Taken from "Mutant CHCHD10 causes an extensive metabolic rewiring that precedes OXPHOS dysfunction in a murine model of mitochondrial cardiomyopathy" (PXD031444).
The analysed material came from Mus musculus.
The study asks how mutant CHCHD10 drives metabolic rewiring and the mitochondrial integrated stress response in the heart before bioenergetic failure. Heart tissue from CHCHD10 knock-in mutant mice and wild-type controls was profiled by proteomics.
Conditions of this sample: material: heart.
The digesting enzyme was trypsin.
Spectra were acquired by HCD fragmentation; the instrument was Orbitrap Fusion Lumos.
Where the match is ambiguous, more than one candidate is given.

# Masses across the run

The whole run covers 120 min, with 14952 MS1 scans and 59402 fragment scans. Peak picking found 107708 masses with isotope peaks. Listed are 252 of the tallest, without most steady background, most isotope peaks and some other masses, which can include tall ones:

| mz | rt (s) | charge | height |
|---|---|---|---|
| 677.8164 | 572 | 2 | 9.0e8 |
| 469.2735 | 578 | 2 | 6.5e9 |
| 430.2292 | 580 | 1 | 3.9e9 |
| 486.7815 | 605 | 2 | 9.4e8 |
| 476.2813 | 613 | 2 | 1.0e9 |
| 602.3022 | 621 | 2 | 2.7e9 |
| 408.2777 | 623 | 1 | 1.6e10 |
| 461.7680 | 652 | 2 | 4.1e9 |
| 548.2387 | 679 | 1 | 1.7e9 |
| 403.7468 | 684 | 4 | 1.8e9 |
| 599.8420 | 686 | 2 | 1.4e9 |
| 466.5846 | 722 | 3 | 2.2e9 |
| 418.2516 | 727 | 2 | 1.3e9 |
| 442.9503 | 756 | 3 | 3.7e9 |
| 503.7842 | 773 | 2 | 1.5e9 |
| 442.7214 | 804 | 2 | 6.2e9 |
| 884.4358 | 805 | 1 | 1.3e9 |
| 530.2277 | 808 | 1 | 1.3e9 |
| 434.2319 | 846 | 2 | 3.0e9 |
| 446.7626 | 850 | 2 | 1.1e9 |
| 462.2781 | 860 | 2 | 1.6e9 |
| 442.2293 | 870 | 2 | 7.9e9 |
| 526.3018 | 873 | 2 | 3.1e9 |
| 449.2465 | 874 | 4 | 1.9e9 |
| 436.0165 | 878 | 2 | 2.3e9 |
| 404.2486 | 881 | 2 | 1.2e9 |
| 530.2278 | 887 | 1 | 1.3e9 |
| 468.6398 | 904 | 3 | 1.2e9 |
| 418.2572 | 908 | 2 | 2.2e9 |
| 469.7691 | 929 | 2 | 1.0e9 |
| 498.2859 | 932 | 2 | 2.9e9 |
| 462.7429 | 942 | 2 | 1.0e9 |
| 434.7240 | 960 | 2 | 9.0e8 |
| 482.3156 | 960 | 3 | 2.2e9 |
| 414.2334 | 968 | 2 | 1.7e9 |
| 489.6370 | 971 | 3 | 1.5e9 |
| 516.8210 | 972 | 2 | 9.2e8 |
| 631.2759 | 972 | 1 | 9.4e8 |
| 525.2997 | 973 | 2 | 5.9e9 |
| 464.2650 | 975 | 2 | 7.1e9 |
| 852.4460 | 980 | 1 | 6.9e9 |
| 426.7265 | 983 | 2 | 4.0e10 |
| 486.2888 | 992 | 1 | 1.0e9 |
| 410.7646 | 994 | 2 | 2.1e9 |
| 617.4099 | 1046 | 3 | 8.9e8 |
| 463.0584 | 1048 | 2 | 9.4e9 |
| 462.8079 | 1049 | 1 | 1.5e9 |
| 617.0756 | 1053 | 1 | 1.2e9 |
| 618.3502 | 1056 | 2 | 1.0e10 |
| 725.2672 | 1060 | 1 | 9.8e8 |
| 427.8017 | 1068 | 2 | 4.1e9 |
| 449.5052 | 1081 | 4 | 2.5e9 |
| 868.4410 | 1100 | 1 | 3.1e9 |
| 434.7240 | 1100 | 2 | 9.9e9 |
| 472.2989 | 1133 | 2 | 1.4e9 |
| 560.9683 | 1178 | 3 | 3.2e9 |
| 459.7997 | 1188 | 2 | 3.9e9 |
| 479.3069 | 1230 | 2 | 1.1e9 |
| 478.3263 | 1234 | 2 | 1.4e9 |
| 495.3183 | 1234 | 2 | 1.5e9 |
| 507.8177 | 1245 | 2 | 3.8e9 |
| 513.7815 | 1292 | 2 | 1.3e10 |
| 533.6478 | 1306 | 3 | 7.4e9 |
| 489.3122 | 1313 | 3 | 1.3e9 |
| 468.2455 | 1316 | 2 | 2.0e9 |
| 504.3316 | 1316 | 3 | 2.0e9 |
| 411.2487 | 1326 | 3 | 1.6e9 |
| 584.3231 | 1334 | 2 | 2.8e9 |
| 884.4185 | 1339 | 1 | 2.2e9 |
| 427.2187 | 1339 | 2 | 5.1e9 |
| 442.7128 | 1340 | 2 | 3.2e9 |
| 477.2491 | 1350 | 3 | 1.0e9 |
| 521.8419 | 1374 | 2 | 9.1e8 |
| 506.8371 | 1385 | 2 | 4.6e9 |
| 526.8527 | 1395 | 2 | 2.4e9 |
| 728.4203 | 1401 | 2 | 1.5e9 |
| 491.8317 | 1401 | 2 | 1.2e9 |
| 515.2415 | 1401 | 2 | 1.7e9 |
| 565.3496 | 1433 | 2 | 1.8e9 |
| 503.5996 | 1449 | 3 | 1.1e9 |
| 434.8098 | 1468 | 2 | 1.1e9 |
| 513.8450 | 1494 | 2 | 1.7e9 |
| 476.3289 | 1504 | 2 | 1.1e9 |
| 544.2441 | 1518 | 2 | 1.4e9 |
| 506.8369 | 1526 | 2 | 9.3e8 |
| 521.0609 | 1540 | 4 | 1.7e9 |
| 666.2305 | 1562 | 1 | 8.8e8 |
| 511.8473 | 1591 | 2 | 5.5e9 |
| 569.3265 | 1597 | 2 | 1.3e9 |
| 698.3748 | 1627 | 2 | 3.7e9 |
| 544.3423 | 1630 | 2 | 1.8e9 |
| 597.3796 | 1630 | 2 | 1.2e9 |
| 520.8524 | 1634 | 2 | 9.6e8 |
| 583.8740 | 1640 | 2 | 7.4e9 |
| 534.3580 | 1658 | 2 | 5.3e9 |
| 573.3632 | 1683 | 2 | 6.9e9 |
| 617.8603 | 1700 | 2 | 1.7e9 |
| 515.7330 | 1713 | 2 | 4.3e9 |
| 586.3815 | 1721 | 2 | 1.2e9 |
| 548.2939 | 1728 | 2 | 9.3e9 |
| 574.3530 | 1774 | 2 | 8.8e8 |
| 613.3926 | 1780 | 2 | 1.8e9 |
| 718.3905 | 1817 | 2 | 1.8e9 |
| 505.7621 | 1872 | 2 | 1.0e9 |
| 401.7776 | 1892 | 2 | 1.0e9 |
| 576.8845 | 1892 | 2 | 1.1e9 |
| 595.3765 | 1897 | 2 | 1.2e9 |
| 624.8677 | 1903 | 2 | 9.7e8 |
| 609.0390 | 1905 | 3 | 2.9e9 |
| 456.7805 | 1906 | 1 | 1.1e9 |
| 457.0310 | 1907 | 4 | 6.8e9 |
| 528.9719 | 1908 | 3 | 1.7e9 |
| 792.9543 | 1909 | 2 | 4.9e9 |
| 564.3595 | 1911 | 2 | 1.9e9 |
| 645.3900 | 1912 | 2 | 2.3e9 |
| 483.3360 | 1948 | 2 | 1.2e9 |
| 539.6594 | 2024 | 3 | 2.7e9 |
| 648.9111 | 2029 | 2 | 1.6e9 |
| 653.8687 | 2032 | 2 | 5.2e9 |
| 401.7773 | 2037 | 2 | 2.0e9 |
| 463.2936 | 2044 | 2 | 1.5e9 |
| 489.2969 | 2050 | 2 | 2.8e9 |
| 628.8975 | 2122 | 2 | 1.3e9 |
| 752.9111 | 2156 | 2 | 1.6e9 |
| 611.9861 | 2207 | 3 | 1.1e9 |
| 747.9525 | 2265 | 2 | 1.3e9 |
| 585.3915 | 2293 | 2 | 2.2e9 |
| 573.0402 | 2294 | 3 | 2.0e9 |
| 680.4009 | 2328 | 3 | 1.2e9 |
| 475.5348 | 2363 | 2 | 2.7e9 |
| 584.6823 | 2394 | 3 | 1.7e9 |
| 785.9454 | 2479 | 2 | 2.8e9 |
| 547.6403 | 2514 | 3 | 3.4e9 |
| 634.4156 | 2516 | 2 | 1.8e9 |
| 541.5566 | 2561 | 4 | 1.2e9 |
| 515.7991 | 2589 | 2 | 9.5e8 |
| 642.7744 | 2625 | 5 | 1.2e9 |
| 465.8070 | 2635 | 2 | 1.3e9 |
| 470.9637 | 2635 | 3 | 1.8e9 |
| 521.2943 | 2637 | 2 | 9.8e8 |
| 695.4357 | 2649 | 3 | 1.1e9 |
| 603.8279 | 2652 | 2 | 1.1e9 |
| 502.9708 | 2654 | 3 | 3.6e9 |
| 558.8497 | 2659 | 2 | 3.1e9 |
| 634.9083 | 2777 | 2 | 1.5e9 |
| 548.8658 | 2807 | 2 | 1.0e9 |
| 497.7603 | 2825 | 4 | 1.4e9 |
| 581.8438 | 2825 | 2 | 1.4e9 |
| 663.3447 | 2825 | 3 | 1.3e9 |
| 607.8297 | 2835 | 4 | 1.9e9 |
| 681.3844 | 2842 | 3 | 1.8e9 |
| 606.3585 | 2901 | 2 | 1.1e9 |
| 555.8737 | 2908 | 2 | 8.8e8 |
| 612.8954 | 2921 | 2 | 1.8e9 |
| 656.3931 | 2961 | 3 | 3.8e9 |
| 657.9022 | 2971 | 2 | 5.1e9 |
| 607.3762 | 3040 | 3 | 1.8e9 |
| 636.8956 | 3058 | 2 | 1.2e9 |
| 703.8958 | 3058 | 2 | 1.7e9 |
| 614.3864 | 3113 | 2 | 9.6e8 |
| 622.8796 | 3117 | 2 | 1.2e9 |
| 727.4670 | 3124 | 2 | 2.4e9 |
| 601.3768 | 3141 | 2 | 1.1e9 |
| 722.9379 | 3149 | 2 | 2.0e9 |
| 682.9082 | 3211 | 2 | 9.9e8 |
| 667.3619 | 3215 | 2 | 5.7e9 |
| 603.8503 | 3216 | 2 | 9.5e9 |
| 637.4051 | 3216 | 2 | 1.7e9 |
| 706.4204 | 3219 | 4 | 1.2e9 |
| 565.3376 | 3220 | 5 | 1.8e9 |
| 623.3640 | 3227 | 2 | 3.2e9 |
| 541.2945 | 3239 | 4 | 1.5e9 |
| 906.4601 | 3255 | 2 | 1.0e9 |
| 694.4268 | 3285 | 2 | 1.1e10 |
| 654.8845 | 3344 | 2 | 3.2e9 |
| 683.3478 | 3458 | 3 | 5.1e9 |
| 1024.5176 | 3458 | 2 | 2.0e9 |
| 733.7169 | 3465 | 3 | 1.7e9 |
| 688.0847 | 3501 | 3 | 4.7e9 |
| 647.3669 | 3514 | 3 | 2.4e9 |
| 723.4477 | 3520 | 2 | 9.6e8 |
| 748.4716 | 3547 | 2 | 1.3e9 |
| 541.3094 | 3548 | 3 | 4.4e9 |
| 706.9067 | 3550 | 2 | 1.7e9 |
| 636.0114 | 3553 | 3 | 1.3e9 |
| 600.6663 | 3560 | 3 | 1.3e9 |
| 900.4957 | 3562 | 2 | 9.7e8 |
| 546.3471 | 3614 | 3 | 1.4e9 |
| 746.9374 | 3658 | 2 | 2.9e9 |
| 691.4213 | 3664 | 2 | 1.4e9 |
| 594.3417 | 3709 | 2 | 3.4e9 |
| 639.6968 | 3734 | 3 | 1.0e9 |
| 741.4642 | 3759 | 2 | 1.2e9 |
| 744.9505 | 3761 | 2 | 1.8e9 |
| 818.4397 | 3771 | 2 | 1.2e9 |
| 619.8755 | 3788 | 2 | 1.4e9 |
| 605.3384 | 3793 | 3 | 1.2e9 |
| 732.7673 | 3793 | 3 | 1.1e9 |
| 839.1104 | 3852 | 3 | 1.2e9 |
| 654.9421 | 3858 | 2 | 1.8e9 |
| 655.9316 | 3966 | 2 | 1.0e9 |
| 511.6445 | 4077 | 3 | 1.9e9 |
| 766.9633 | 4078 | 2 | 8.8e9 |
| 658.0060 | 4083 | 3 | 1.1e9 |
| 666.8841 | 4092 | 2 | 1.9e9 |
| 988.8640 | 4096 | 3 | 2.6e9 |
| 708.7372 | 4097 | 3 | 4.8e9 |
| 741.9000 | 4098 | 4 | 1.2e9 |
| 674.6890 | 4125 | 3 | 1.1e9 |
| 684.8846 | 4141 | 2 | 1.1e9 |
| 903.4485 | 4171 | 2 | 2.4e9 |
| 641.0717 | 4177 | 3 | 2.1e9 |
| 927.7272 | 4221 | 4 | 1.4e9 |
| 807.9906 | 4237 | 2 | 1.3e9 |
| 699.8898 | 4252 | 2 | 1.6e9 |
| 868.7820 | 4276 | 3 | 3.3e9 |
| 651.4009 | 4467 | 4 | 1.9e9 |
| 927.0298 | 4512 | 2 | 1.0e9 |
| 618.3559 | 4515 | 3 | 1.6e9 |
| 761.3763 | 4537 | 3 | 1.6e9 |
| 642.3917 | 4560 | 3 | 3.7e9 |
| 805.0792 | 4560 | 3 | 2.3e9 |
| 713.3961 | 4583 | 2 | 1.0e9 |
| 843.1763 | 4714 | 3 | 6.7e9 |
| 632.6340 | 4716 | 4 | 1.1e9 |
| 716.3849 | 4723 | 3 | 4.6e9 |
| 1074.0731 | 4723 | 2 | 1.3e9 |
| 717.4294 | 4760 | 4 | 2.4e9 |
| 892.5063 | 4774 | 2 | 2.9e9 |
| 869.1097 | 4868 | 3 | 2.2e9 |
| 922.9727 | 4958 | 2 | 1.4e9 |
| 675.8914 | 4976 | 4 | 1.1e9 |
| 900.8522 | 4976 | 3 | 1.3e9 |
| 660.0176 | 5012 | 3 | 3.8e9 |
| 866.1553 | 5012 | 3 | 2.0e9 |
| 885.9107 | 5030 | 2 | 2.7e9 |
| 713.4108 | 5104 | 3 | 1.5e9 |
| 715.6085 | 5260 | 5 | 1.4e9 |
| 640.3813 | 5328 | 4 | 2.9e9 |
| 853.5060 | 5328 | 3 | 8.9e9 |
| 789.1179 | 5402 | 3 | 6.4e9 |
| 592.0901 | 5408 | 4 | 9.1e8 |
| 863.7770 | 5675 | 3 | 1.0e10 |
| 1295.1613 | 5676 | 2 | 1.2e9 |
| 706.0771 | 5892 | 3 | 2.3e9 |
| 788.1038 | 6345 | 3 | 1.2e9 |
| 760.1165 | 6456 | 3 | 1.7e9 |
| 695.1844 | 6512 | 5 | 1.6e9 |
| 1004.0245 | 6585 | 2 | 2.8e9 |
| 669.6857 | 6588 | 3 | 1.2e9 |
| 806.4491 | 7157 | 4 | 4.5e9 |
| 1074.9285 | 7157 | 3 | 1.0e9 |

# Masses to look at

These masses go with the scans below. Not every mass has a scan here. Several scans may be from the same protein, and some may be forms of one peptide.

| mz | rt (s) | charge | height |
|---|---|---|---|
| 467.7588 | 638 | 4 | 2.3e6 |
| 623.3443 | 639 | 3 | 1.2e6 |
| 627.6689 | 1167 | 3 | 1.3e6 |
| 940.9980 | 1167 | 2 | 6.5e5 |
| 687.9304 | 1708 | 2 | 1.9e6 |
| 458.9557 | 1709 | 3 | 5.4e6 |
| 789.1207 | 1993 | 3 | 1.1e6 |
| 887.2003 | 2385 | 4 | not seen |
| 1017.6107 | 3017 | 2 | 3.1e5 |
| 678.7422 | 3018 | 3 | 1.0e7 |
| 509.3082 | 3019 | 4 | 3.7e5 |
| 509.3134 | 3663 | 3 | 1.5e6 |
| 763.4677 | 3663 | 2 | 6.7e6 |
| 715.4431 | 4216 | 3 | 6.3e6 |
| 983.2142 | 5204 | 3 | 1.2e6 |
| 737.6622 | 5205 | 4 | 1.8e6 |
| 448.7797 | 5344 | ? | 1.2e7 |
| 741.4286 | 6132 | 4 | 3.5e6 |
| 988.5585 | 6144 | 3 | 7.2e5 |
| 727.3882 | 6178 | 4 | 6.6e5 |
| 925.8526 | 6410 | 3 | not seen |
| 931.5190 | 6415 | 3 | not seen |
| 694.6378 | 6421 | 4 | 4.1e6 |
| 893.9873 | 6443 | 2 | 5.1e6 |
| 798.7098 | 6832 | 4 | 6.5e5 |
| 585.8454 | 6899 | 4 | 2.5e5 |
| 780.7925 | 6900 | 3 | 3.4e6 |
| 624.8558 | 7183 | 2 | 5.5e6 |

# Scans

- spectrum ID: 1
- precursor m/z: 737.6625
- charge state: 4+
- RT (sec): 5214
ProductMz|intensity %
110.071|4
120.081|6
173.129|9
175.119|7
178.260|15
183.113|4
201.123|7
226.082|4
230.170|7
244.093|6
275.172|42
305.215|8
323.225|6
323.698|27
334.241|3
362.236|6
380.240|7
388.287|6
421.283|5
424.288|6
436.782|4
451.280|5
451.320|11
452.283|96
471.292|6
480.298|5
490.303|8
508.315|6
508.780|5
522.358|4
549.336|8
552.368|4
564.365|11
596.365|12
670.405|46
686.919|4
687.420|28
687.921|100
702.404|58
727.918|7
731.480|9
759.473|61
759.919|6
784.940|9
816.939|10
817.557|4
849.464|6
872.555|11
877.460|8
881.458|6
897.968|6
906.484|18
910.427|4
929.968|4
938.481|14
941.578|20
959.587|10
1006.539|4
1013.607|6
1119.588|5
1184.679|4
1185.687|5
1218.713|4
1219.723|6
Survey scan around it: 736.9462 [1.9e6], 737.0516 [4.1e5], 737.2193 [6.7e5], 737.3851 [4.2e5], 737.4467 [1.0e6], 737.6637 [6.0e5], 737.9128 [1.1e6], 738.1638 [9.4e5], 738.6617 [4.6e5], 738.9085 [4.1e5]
Interpreted peaks: y_1 +R = 175.119, y_4 +PIK[TMTpro] = 817.557, y_7(2+) +LM[Oxidation]N = 596.365, y_9(2+) +PD = 702.404, y_10(2+) +D = 759.919, y_11(2+) +N = 816.939, y_12(2+) +E = 881.458, y_13(2+) +N = 938.481, b_1 +[TMTpro]-F = 452.283, b_2 +P = 549.336, b_4 +PL = 759.473, b_5 +I = 872.555, b_6 +S = 959.587, y_7-64(2+) = 564.365, y_9-64(2+) = 670.405, y_10-64(2+) = 727.918, y_11-64(2+) = 784.940, y_12-64(2+) = 849.464, y_13-64(2+) = 906.484, y_13-17(2+) = 929.968, b_6-18 = 941.578, a_1 = 424.288, a_4 = 731.480, int(PPLI) = 421.283, int(PPLIS) = 508.315, imm. F = 120.081, cleaved tag = 305.215
Matches:
1. [TMTpro]-FPPLISINENDPDLM[Oxidation]NPIK[TMTpro]R 99%

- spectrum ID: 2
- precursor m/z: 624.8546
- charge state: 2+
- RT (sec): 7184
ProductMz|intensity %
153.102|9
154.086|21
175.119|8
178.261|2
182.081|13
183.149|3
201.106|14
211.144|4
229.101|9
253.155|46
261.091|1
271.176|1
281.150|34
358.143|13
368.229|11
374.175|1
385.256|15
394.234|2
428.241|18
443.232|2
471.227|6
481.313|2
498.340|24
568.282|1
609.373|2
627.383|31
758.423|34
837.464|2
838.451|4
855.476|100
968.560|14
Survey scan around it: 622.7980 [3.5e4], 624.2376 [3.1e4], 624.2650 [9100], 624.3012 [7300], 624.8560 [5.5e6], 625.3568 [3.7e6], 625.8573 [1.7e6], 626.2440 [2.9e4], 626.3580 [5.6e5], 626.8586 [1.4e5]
Interpreted peaks: no assignments
Matches: none found

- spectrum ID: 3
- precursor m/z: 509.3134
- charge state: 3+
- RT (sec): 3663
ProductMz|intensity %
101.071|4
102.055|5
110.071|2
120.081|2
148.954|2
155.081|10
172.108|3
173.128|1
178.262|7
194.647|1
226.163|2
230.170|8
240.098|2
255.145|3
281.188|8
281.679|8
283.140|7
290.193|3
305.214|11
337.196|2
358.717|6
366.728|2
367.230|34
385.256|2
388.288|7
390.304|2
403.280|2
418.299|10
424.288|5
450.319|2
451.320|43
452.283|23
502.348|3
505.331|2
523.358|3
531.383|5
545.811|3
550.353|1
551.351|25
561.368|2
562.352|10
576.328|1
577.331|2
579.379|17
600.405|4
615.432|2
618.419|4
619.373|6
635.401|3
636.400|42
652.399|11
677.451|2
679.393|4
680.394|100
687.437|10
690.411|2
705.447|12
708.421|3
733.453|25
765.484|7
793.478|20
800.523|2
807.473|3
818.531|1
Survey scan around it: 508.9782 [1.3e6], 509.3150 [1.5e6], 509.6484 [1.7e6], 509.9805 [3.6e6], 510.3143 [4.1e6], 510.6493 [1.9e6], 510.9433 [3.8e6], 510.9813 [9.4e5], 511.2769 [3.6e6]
Interpreted peaks: y_1 +K[TMTpro] = 451.320, y_1(2+) = 226.163, y_2 +Q = 579.379, y_2(2+) = 290.193, y_3 +G = 636.400, y_4 +P = 733.453, y_4(2+) = 367.230, b_1 +[TMTpro]-F = 452.283, b_2 +V = 551.351, b_3 +E = 680.394, b_4 +I = 793.478, y_2-18 = 561.368, y_2-17 = 562.352, y_2-17(2+) = 281.679, y_3-17 = 619.373, y_4-17(2+) = 358.717, a_1 = 424.288, a_2 = 523.358, a_3 = 652.399, a_4 = 765.484, int(PG) = 155.081, int(PGQ) = 283.140, imm. Q = 101.071, imm. E = 102.055, imm. F = 120.081, cleaved tag = 305.214
Matches:
1. [TMTpro]-FVEIPGQK[TMTpro] 99%

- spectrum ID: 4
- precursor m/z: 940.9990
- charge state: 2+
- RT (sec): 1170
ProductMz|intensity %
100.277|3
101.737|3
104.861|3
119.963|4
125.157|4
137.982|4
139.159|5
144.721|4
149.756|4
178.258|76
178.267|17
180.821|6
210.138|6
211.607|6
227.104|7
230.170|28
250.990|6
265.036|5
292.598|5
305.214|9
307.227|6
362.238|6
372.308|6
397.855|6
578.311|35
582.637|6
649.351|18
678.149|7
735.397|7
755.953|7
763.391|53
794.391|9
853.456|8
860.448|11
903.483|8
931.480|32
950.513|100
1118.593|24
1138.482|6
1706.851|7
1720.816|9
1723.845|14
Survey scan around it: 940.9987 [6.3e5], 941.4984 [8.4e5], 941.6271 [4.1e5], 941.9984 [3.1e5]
Interpreted peaks: y_5 = 853.456, y_6 +P = 950.513, y_8 +PA = 1118.593, b_1 +[TMTpro]-G = 362.238, b_3 +TD = 578.311, b_4 +A = 649.351, b_5 +N = 763.391, b_6 +P = 860.448, b_7 +A = 931.480, a_5 = 735.397, a_7 = 903.483, cleaved tag = 305.214
Matches:
1. [TMTpro]-GTDANPAPGSK[TMTpro]EE 99%

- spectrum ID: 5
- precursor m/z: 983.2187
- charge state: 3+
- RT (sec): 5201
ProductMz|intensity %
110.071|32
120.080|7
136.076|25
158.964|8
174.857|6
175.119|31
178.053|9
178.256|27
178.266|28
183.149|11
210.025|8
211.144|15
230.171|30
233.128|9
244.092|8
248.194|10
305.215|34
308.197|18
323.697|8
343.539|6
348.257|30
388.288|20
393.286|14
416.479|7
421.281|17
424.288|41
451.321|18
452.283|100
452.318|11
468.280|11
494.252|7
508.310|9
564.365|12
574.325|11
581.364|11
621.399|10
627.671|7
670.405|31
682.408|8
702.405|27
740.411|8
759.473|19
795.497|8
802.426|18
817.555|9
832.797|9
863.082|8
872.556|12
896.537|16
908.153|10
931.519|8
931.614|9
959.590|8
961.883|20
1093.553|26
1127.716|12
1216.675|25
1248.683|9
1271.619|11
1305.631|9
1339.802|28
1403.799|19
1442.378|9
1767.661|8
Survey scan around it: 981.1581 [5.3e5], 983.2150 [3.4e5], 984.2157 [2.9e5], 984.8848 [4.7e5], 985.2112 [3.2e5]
The same neutral mass as scan 1, at another charge and at about the same time. Recurring here: that scan's b_1, b_4, b_5, b_6, y_1, y_4 and y_9(2+).
Interpreted peaks: y_1 +R = 175.119, y_4 +PIK[TMTpro] = 817.555, y_9 = 1403.799, y_9(2+) = 702.405, y_19(2+) = 1248.683, b_1 +[TMTpro]-F = 452.283, b_4 +PPL = 759.473, b_5 +I = 872.556, b_6 +S = 959.590, y_7-64 = 1127.716, y_9-64 = 1339.802, y_9-64(2+) = 670.405, y_19-64(2+) = 1216.675, a_1 = 424.288, precursor-64(3+) = 961.883, int(PPL) = 308.197, int(PPLI) = 421.281, int(PPLIS) = 508.310, int(PPLISI) = 621.399, imm. F = 120.080, cleaved tag = 305.215
Matches:
1. [TMTpro]-FPPLISINENDPDLM[Oxidation]NPIK[TMTpro]R 90%

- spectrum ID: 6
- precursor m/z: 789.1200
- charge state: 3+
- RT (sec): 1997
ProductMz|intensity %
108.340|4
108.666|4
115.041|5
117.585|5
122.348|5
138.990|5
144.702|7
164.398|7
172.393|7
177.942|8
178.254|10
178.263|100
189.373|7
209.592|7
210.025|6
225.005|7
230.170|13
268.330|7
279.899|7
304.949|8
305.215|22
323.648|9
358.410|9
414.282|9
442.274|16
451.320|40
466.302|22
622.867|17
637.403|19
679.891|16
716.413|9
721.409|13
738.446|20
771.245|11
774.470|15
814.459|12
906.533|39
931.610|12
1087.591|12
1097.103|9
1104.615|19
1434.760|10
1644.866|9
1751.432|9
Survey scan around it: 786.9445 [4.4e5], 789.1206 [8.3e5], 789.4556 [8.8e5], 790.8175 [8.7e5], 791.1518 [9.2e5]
Interpreted peaks: y_1 +K[TMTpro] = 451.320, y_2 +W = 637.403, y_3 +T = 738.446, y_5 +PA = 906.533, y_10 = 1434.760, b_1 +[TMTpro]-H = 442.274, b_3 +GK[TMTpro] = 931.610, b_3(2+) = 466.302, b_6(2+) +PTD = 622.867, b_7(2+) +N = 679.891, b_10(2+) +TPA = 814.459, y_7-17 = 1104.615, a_1 = 414.282, cleaved tag = 305.215
Matches:
1. [TMTpro]-HGK[TMTpro]PTDNTPATWK[TMTpro] 99%

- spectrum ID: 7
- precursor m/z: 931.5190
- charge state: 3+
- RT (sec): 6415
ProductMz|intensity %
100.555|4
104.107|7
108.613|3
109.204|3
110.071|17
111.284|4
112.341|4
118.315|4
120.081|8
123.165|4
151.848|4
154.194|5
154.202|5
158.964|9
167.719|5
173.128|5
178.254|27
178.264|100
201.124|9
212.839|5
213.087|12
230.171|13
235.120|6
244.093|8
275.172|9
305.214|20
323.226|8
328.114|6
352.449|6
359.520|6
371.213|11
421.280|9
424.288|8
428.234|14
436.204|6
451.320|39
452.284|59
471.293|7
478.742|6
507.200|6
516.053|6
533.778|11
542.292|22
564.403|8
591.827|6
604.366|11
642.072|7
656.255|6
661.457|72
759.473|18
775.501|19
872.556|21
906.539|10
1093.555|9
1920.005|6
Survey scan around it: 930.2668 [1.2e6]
Interpreted peaks: y_1 +K[TMTpro] = 451.320, y_2 +I = 564.403, y_3 +P = 661.457, y_4 +N = 775.501, y_5 +M = 906.539, b_1 +[TMTpro]-F = 452.284, b_4 +PPL = 759.473, b_5 +I = 872.556, a_1 = 424.288, int(PPLI) = 421.280, imm. F = 120.081, cleaved tag = 305.214
Matches:
1. [TMTpro]-FPPLISINENDP[Oxidation]DLMNPIK[TMTpro] selected as M+1 50%
2. [TMTpro]-FPPLISINENDPDLM[Oxidation]NPIK[TMTpro] selected as M+1 35%

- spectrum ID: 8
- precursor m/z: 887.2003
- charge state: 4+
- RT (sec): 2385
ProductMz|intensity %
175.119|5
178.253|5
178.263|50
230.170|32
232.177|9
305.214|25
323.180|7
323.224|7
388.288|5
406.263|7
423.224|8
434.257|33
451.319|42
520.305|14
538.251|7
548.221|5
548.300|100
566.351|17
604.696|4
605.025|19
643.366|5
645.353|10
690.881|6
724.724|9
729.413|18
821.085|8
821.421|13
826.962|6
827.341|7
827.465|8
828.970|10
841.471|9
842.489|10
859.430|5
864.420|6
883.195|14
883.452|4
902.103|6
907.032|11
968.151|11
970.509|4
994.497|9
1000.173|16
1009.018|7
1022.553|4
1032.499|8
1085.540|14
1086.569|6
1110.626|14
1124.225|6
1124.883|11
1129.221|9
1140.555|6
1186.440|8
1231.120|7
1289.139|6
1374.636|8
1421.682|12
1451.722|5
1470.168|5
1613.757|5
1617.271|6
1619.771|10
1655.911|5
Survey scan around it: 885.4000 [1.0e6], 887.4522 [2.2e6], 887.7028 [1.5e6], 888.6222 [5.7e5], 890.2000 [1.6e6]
Interpreted peaks: y_1 +K[TMTpro] = 451.319, y_2 +D = 566.351, y_3 +Y = 729.413, y_4 +L = 842.489, y_7 +PGN = 1110.626, y_9(2+) +RN = 690.881, y_10(2+) +K[TMTpro] = 907.032, y_10(3+) = 605.025, y_11(3+) +D = 643.366, y_13(2+) +ED = 1086.569, y_13(3+) = 724.724, y_16(2+) +SSD = 1231.120, y_16(3+) = 821.085, y_17(3+) +D = 859.430, y_21(3+) = 1000.173, b_1 +[TMTpro]-E = 434.257, b_2 +N = 548.300, b_3 +P = 645.353, b_5 +PV = 841.471, b_6 +E = 970.509, b_7 +D = 1085.540, b_10 +SSD = 1374.636, b_19(3+) = 902.103, b_22(3+) +LYD = 1032.499, a_1 = 406.263, a_2 = 520.305, int(PPVE) = 423.224, int(PPVED) = 538.251, cleaved tag = 305.214, y_16(3+)+i = 821.421
Matches:
1. [TMTpro]-ENPPVEDSSDEDDK[TMTpro]RNPGNLYDK[TMTpro] 99%

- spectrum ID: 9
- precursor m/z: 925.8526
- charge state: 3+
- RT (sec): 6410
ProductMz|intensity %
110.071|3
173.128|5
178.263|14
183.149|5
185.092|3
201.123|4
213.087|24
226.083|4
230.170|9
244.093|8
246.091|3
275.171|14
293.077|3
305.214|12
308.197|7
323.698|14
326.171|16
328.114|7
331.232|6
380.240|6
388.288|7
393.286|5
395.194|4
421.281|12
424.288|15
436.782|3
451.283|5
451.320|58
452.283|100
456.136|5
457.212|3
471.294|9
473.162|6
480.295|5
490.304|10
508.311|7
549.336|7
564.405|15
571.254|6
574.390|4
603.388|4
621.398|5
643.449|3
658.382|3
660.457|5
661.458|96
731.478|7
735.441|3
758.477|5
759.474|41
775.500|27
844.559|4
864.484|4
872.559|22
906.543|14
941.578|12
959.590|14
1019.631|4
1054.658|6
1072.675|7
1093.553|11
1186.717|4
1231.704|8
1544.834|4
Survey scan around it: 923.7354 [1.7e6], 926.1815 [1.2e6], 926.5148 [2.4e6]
Compared with scan 1, this peptide measures about 172.08 Da lighter. The peaks in common include that scan's b_1, b_2, b_4, b_5 and b_6.
Interpreted peaks: y_1 +K[TMTpro] = 451.320, y_2 +I = 564.405, y_3 +P = 661.458, y_3(2+) = 331.232, y_4 +N = 775.500, y_5 +M = 906.543, y_6 +L = 1019.631, y_8 +PD = 1231.704, b_1 +[TMTpro]-F = 452.283, b_2 +P = 549.336, b_4 +PL = 759.474, b_5 +I = 872.559, b_6 +S = 959.590, b_7 +I = 1072.675, b_8 +N = 1186.717, b_11 +END = 1544.834, y_3-18 = 643.449, y_4-17 = 758.477, b_6-18 = 941.578, b_7-18 = 1054.658, a_1 = 424.288, a_4 = 731.478, a_5 = 844.559, int(IS-28) = 173.128, int(DP-28) = 185.092, int(IS) = 201.123, int(DP) = 213.087, int(NE-18) = 226.083, int(NE) = 244.093, int(MN) = 246.091, int(PPL) = 308.197, int(PDL) = 326.171, int(DPD) = 328.114, int(PPLI) = 421.281, int(PDLM) = 457.212, int(NEND) = 473.162, int(PPLIS) = 508.311, int(PDLMN) = 571.254, int(PPLISI) = 621.398, cleaved tag = 305.214
Matches:
1. [TMTpro]-FPPLISINENDPDLMNPIK[TMTpro] 99%

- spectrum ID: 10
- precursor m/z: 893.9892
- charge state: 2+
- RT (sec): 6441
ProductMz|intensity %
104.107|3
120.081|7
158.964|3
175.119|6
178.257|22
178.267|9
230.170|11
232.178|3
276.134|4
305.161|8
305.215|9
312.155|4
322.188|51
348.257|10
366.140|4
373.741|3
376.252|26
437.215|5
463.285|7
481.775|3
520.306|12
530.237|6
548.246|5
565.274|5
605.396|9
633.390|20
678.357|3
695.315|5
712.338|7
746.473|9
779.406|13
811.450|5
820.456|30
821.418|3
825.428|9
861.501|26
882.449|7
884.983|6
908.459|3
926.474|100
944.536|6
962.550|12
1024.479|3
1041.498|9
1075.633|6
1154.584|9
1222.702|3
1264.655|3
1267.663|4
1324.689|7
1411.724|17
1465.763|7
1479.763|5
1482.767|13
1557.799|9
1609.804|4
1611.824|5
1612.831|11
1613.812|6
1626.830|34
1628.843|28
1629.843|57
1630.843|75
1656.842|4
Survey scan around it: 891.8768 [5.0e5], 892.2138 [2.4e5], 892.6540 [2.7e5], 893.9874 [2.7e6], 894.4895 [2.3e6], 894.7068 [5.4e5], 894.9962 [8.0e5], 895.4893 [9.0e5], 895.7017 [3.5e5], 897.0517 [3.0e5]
Interpreted peaks: y_2 +RF = 322.188, y_3 +D = 437.215, y_4 +Q = 565.274, y_5 +F = 712.338, y_6 +L = 825.428, y_7 +T = 926.474, y_8 +D = 1041.498, y_9 +I = 1154.584, y_10 +I = 1267.663, y_11 +G = 1324.689, y_12 +S = 1411.724, b_1 +[TMTpro]-A = 376.252, b_2 +S = 463.285, b_3 +G = 520.306, b_4 +I = 633.390, b_5 +I = 746.473, b_6 +D = 861.501, b_7 +T = 962.550, b_8 +L = 1075.633, b_9 +F = 1222.702, b_12(2+) +QDR = 811.450, y_2-17 = 305.161, y_4-17 = 548.246, y_5-17 = 695.315, y_7-18 = 908.459, y_8-17 = 1024.479, b_7-18 = 944.536, a_1 = 348.257, a_4 = 605.396, precursor-18(2+) = 884.983, int(FQ) = 276.134, imm. F = 120.081, cleaved tag = 305.215
Matches:
1. [TMTpro]-ASGIIDTLFQDRF 99%

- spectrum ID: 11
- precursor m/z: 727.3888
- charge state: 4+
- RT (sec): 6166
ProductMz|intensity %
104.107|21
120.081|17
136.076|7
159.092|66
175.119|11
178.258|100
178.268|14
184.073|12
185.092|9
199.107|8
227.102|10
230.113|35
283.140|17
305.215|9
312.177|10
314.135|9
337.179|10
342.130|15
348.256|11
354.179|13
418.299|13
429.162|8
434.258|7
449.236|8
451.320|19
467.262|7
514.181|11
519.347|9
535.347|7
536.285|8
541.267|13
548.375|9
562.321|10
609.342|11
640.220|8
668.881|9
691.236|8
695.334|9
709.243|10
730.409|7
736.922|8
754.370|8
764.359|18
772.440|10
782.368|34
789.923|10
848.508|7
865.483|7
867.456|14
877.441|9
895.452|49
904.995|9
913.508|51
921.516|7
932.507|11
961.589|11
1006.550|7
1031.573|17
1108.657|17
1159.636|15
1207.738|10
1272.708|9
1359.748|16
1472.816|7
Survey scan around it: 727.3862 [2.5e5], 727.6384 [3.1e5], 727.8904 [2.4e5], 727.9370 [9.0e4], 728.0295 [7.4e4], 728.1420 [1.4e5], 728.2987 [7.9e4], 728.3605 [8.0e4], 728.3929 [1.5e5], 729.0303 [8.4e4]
Interpreted peaks: y_1 +R = 175.119, y_2 +H = 312.177, y_3 +H = 449.236, y_4 +L = 562.321, y_7 +EQL = 932.507, y_8 +V = 1031.573, y_9 +Q = 1159.636, y_10 +L = 1272.708, y_11 +S = 1359.748, y_12 +L = 1472.816, y_12(2+) = 736.922, y_13(2+) +A = 772.440, y_16(2+) +PGQ = 913.508, y_16(3+) = 609.342, y_17(2+) +W = 1006.550, b_1 +[TMTpro]-E = 434.258, b_3 +TC[Carbamidomethyl] = 695.334, b_4 +S = 782.368, b_5 +L = 895.452, y_16-17(2+) = 904.995, b_4-18 = 764.359, b_5-18 = 877.441, a_4 = 754.370, a_5 = 867.456, int(PGQ) = 283.140, int(PGQA) = 354.179, int(PGQAL) = 467.262, imm. W = 159.092, cleaved tag = 305.215
Matches:
1. [TMTpro]-ETC[Carbamidomethyl]SLWPGQALSLQVEQLLHHR 99%

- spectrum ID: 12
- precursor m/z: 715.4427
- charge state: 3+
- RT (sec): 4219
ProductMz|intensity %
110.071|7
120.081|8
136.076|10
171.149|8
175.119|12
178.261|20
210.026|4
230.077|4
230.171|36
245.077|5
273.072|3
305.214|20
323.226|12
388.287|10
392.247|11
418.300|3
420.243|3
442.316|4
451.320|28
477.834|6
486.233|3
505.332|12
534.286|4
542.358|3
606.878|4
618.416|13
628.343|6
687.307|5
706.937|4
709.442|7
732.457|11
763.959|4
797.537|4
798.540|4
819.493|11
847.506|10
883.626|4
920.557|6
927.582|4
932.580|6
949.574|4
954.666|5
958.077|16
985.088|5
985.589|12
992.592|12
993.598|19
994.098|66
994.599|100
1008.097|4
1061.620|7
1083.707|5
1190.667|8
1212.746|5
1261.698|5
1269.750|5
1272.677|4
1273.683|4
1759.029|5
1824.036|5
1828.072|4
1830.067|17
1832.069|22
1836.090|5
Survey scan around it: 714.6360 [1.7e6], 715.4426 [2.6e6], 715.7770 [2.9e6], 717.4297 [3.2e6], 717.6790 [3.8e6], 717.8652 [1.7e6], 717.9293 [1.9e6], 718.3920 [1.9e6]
Interpreted peaks: y_1 +K[TMTpro] = 451.320, y_2 +K[TMTpro] = 883.626, y_2(2+) = 442.316, y_3 +A = 954.666, y_3(2+) = 477.834, y_4 +E = 1083.707, y_4(2+) = 542.358, y_5 +E = 1212.746, y_5(2+) = 606.878, y_7(2+) +SL = 706.937, y_8(2+) +N = 763.959, b_1 +[TMTpro]-S = 392.247, b_2 +L = 505.332, b_3 +L = 618.416, b_4 +N = 732.457, b_5 +S = 819.493, b_6 +L = 932.580, b_7 +E = 1061.620, b_8 +E = 1190.667, b_9 +A = 1261.698, b_10(2+) +K[TMTpro] = 847.506, precursor-18(3+) = 709.442, cleaved tag = 305.214
Matches:
1. [TMTpro]-SLLNSLEEAK[TMTpro]K[TMTpro] 99%

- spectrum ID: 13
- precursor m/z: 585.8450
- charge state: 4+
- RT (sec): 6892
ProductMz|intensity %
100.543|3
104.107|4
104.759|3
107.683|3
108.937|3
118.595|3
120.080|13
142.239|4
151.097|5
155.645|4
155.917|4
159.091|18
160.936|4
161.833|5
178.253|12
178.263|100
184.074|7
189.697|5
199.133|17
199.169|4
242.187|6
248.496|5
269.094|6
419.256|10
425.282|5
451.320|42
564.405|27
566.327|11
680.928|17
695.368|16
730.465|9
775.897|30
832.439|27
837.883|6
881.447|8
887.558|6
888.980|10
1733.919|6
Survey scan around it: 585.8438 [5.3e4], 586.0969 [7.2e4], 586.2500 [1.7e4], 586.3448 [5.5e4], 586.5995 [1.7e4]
Interpreted peaks: y_1 +K[TMTpro] = 451.320, y_2 +L = 564.405, y_9(2+) = 680.928, y_10(2+) +V = 730.465, b_1 +[TMTpro]-N = 419.256, b_2 +F = 566.327, b_3 +E = 695.368, b_4 +W = 881.447, b_10(2+) = 775.897, b_11(2+) +L = 832.439, b_12(2+) +L = 888.980, imm. F = 120.080, imm. W = 159.091
Matches:
1. [TMTpro]-NFEWVADRVELLLK[TMTpro] 99%

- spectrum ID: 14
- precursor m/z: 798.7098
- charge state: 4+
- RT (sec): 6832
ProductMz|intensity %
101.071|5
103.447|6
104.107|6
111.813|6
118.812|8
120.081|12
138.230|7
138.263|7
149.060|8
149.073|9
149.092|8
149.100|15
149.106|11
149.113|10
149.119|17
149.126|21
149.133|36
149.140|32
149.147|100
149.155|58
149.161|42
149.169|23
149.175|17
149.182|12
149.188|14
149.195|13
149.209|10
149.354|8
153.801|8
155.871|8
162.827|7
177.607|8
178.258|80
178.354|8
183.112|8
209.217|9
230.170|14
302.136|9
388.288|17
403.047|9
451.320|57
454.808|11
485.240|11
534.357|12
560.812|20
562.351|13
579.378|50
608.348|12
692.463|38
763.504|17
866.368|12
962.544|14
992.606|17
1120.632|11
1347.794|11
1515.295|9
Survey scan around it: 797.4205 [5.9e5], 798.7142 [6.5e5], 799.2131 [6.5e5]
Interpreted peaks: y_1 +K[TMTpro] = 451.320, y_2 +Q = 579.378, y_3 +L = 692.463, y_4 +A = 763.504, y_6 +TQ = 992.606, y_9 +QNI = 1347.794, b_2 +TK[TMTpro] = 534.357, b_6 = 962.544, b_8(2+) +GT = 560.812, y_2-17 = 562.351, b_9-18(2+) = 608.348, imm. Q = 101.071
Matches:
1. TK[TMTpro]EEVAGTLEAVQAIQNITQALQK[TMTpro] 90%

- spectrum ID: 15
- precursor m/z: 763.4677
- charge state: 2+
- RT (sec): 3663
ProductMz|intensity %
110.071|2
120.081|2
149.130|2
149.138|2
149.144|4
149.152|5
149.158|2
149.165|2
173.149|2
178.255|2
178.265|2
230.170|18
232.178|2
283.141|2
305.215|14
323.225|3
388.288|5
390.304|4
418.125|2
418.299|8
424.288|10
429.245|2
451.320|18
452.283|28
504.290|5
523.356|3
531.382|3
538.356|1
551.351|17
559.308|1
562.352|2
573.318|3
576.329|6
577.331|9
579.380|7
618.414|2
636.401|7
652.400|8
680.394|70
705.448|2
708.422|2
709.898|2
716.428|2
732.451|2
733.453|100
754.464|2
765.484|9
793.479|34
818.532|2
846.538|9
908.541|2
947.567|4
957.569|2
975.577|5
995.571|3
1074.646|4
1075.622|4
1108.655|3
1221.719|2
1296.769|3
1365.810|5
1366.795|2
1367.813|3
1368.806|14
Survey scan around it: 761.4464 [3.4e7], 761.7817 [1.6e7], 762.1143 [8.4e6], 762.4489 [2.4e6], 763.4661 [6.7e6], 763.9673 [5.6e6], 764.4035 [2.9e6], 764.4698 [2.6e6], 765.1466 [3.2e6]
The same neutral mass as scan 3, at another charge and at about the same time. Recurring here: scan 3's b_1, b_2, b_3, b_4, y_1, y_2, y_3 and y_4.
Interpreted peaks: y_1 +K[TMTpro] = 451.320, y_2 +Q = 579.380, y_3 +G = 636.401, y_4 +P = 733.453, y_5 +I = 846.538, y_6 +E = 975.577, y_7 +V = 1074.646, b_1 +[TMTpro]-F = 452.283, b_2 +V = 551.351, b_3 +E = 680.394, b_4 +I = 793.479, y_2-17 = 562.352, y_4-17 = 716.428, y_6-18 = 957.569, a_1 = 424.288, a_2 = 523.356, a_3 = 652.400, a_4 = 765.484, precursor-18(2+) = 754.464, int(PGQ) = 283.141, imm. F = 120.081, cleaved tag = 305.215
Matches:
1. [TMTpro]-FVEIPGQK[TMTpro] 99%

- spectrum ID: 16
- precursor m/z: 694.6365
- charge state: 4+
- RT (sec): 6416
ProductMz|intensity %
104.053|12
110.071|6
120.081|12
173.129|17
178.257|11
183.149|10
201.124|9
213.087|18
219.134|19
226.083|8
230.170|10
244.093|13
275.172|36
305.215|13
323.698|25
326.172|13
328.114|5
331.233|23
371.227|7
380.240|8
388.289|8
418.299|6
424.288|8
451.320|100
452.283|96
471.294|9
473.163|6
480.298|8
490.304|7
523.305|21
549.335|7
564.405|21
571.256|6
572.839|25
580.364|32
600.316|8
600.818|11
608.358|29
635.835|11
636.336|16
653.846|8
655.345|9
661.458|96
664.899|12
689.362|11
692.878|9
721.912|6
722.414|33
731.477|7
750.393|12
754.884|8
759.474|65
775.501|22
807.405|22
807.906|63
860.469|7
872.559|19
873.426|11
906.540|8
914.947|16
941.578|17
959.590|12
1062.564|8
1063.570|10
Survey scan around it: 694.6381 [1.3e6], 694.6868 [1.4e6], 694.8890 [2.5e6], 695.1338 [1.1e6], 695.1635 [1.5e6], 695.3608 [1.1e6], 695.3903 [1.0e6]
Same neutral mass as scan 9, in a different charge state and at about the same time. Recurring here: that scan's b_5, b_6, y_1, y_2, y_3, y_3(2+), y_4 and y_5.
Interpreted peaks: y_1 +K[TMTpro] = 451.320, y_2 +I = 564.405, y_3 +P = 661.458, y_3(2+) = 331.233, y_4 +N = 775.501, y_5 +M = 906.540, b_1 +[TMTpro]-F = 452.283, b_2 +P = 549.335, b_4 +PL = 759.474, b_5 +I = 872.559, b_6 +S = 959.590, b_6-18 = 941.578, a_1 = 424.288, a_4 = 731.477, int(IS-28) = 173.129, int(IS) = 201.124, int(DP) = 213.087, int(NE-18) = 226.083, int(NE) = 244.093, int(PDL) = 326.172, int(DPD) = 328.114, int(NEND) = 473.163, int(PDLMN) = 571.256, imm. M = 104.053, imm. F = 120.081, cleaved tag = 305.215
Matches:
1. [TMTpro]-FPPLISINENDPDLMNPIK[TMTpro] 99%

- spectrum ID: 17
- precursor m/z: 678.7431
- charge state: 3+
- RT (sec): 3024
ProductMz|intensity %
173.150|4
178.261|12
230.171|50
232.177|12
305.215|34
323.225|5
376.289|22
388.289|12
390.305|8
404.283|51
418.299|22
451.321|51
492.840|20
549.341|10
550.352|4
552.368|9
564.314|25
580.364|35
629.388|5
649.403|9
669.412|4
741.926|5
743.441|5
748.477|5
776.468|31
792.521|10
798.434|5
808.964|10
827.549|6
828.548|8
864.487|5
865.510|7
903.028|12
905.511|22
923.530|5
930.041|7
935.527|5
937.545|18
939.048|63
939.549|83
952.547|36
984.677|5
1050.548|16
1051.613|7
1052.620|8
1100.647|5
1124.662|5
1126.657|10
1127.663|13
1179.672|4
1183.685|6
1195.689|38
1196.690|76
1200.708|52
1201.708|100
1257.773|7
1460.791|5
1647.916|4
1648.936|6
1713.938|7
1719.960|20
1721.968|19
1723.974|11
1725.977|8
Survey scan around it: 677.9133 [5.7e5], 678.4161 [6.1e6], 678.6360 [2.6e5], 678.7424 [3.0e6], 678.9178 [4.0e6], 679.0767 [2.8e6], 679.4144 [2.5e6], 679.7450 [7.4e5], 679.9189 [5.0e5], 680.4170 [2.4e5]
Interpreted peaks: y_1 +K[TMTpro] = 451.321, y_2 +T = 552.368, y_3 +K[TMTpro] = 984.677, y_3(2+) = 492.840, y_4(2+) +D = 550.352, y_6 +SA = 1257.773, y_6(2+) = 629.388, y_8(2+) +EV = 743.441, y_9(2+) +M = 808.964, b_1 +[TMTpro]-L = 418.299, b_2 +M = 549.341, b_5 +EVS = 864.487, b_6 +A = 935.527, b_7 +D = 1050.548, b_8(2+) +K[TMTpro] = 741.926, a_1 = 390.305, cleaved tag = 305.215
Matches:
1. [TMTpro]-LMEVSADK[TMTpro]TK[TMTpro] 99%

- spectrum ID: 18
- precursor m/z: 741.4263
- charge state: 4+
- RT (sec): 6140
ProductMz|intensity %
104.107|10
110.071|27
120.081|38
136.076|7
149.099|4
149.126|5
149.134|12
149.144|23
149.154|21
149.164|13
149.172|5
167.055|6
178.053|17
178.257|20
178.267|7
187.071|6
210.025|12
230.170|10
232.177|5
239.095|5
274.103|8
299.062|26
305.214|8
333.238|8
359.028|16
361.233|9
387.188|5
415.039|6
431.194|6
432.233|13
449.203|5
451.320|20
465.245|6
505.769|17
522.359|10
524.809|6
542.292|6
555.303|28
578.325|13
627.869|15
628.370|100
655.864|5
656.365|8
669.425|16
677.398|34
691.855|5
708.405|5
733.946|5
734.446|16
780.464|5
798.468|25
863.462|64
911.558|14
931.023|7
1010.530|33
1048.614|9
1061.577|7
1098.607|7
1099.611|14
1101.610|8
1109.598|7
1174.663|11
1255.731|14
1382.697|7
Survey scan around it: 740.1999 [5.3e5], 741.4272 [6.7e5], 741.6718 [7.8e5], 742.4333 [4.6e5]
Interpreted peaks: y_1 +K[TMTpro] = 451.320, y_5 = 1255.731, y_5(2+) = 628.370, y_7(2+) +LV = 734.446, b_1 +[TMTpro]-C[Carbamidomethyl] = 465.245, b_2 +L = 578.325, b_3 +V = 677.398, b_5 +GE = 863.462, b_6 +F = 1010.530, b_7 +V = 1109.598, b_10 +SDA = 1382.697, int(SDA) = 274.103, int(SDAL) = 387.188, int(FVSD) = 449.203, imm. F = 120.081, cleaved tag = 305.214
Matches:
1. [TMTpro]-C[Carbamidomethyl]LVGEFVSDALLVPDK[TMTpro]C[Carbamidomethyl]K[TMTpro] 90%

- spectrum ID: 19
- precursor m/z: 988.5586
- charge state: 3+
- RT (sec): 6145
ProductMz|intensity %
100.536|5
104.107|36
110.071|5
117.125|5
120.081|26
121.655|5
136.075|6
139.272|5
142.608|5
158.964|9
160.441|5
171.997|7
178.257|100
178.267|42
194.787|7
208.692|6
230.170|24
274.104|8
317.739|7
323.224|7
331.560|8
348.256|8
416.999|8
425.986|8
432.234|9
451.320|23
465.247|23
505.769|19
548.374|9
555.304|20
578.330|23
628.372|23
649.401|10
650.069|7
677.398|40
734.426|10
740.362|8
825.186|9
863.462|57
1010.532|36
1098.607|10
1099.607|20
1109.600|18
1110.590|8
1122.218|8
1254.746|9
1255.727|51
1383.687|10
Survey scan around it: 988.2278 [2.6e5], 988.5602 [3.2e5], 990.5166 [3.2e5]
Interpreted peaks: y_1 +K[TMTpro] = 451.320, y_5 = 1255.727, y_5(2+) = 628.372, b_1 +[TMTpro]-C[Carbamidomethyl] = 465.247, b_2 +L = 578.330, b_3 +V = 677.398, b_4 +G = 734.426, b_5 +E = 863.462, b_6 +F = 1010.532, b_7 +V = 1109.600, a_3 = 649.401, int(SDA) = 274.104, imm. F = 120.081
Matches:
1. [TMTpro]-C[Carbamidomethyl]LVGEFVSDALLVPDK[TMTpro]C[Carbamidomethyl]K[TMTpro] selected as M+1 99%

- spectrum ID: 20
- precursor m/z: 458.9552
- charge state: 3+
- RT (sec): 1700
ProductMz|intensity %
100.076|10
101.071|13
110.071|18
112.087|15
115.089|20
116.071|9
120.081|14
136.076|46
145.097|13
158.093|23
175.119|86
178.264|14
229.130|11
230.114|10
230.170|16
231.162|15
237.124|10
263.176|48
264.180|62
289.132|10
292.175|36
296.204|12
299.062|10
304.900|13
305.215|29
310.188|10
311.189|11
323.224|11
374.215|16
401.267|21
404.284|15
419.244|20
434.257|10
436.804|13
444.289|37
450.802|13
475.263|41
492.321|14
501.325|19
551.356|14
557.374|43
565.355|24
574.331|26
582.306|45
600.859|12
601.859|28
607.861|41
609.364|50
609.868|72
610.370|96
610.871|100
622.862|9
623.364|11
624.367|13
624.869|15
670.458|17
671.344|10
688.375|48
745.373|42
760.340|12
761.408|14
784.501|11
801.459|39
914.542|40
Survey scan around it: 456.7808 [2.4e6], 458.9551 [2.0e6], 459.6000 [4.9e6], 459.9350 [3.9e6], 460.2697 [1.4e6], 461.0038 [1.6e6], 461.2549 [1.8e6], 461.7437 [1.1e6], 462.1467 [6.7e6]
Interpreted peaks: y_1 +R = 175.119, y_3 +QA = 374.215, y_4 +T = 475.263, y_5 +V = 574.331, y_6 +N = 688.375, y_7 +L = 801.459, y_8 +I = 914.542, b_1(2+) +[TMTpro]-R = 231.162, b_4(2+) +ILN = 401.267, b_5(2+) +V = 450.802, b_6(2+) +T = 501.325, b_7(2+) +Q = 565.355, y_1-17 = 158.093, y_2-17 = 229.130, y_6-17 = 671.344, b_2-17 = 557.374, b_3-17 = 670.458, b_4-17 = 784.501, b_6-18(2+) = 492.321, imm. Q = 101.071, imm. R-17 = 112.087, cleaved tag = 305.215
Matches:
1. [TMTpro]-RILNVTQAR 99%

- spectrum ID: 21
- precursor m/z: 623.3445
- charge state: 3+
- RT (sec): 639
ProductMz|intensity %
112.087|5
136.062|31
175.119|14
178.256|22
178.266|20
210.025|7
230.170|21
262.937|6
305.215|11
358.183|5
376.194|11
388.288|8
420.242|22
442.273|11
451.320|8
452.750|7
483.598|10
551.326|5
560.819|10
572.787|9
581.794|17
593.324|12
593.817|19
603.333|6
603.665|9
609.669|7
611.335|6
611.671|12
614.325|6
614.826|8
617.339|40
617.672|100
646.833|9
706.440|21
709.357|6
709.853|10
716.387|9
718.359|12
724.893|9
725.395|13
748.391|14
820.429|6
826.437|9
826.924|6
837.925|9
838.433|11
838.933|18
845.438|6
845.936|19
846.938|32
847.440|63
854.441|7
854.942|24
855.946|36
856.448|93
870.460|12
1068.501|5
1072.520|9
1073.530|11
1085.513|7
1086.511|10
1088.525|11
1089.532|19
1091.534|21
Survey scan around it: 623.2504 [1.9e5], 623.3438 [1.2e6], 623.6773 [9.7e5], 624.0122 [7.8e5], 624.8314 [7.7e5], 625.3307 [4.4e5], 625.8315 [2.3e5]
Interpreted peaks: y_1 +K[TMTpro] = 451.320, y_4 +PAS = 706.440, y_7(2+) +REE = 560.819, y_10(2+) +GRD = 724.893, y_10(3+) = 483.598, b_1 +[TMTpro]-D = 420.242, b_4 +GRD = 748.391, b_5(2+) +R = 452.750, b_7(2+) +EE = 581.794, b_10(2+) +PAS = 709.357, y_10-17(2+) = 716.387, b_7-18(2+) = 572.787, precursor-18(3+) = 617.339, precursor-17(3+) = 617.672, imm. R-17 = 112.087, cleaved tag = 305.215, b_10(2+)+i = 709.853, y_10(2+)+i = 725.395
Matches:
1. [TMTpro]-DGRDREEPASK[TMTpro] 95%

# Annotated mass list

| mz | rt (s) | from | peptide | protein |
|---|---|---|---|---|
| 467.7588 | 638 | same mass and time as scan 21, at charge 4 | [TMTpro]-DGRDREEPASK[TMTpro] | Ssb |
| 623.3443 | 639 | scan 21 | [TMTpro]-DGRDREEPASK[TMTpro] | Ssb |
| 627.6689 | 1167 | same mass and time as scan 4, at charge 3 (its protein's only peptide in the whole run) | [TMTpro]-GTDANPAPGSK[TMTpro]EE | Ecm1 (rests on one peptide) |
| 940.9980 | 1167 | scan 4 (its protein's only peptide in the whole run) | [TMTpro]-GTDANPAPGSK[TMTpro]EE | Ecm1 (rests on one peptide) |
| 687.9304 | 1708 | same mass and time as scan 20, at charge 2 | [TMTpro]-RILNVTQAR | Tmem126a |
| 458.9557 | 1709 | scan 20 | [TMTpro]-RILNVTQAR | Tmem126a |
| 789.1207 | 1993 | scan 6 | [TMTpro]-HGK[TMTpro]PTDNTPATWK[TMTpro] | Dkc1 |
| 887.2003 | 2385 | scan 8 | [TMTpro]-ENPPVEDSSDEDDK[TMTpro]RNPGNLYDK[TMTpro] | Stt3b |
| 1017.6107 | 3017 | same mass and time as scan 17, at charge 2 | [TMTpro]-LMEVSADK[TMTpro]TK[TMTpro] | Ssb |
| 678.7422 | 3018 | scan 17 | [TMTpro]-LMEVSADK[TMTpro]TK[TMTpro] | Ssb |
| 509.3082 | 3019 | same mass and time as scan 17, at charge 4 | [TMTpro]-LMEVSADK[TMTpro]TK[TMTpro] | Ssb |
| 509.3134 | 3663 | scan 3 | [TMTpro]-FVEIPGQK[TMTpro] | Ssb |
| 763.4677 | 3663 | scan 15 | [TMTpro]-FVEIPGQK[TMTpro] | Ssb |
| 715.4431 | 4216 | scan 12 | [TMTpro]-SLLNSLEEAK[TMTpro]K[TMTpro] | Clu |
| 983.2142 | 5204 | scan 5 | [TMTpro]-FPPLISINENDPDLM[Oxidation]NPIK[TMTpro]R | Mtnd5 |
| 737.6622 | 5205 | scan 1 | [TMTpro]-FPPLISINENDPDLM[Oxidation]NPIK[TMTpro]R | Mtnd5 |
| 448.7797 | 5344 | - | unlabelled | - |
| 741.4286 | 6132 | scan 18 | [TMTpro]-C[Carbamidomethyl]LVGEFVSDALLVPDK[TMTpro]C[Carbamidomethyl]K[TMTpro] | App |
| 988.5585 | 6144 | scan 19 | [TMTpro]-C[Carbamidomethyl]LVGEFVSDALLVPDK[TMTpro]C[Carbamidomethyl]K[TMTpro] selected as M+1 | App |
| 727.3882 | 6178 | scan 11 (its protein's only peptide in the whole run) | [TMTpro]-ETC[Carbamidomethyl]SLWPGQALSLQVEQLLHHR | Srm (rests on one peptide) |
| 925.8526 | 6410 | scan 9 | [TMTpro]-FPPLISINENDPDLMNPIK[TMTpro] | Mtnd5 |
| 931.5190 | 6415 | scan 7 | [TMTpro]-FPPLISINENDP[Oxidation]DLMNPIK[TMTpro] selected as M+1 (site uncertain) | Mtnd5 |
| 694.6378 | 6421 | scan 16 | [TMTpro]-FPPLISINENDPDLMNPIK[TMTpro] | Mtnd5 |
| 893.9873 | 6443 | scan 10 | [TMTpro]-ASGIIDTLFQDRF | Clu |
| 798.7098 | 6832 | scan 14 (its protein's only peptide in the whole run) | TK[TMTpro]EEVAGTLEAVQAIQNITQALQK[TMTpro] | Fcho2 (rests on one peptide) |
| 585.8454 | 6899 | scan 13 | [TMTpro]-NFEWVADRVELLLK[TMTpro] | Paics |
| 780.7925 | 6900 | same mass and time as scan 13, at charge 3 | [TMTpro]-NFEWVADRVELLLK[TMTpro] | Paics |
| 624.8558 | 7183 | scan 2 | unlabelled | - |

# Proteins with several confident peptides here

- Scans 1, 5, 7, 9 and 16: 2 peptides of NADH-ubiquinone oxidoreductase chain 5 (Mtnd5, P03921). These scans cover residues 437-456 of its 607 residues.
- Scans 3, 15, 17 and 21: 3 peptides of Lupus La protein homolog (Ssb, P32067). These scans cover residues 79-88, 167-174 and 394-404 of its 415 residues.
- Scans 10 and 12: 2 peptides of Clusterin (Clu, Q06890). These scans cover residues 68-78 and 182-194 of its 448 residues.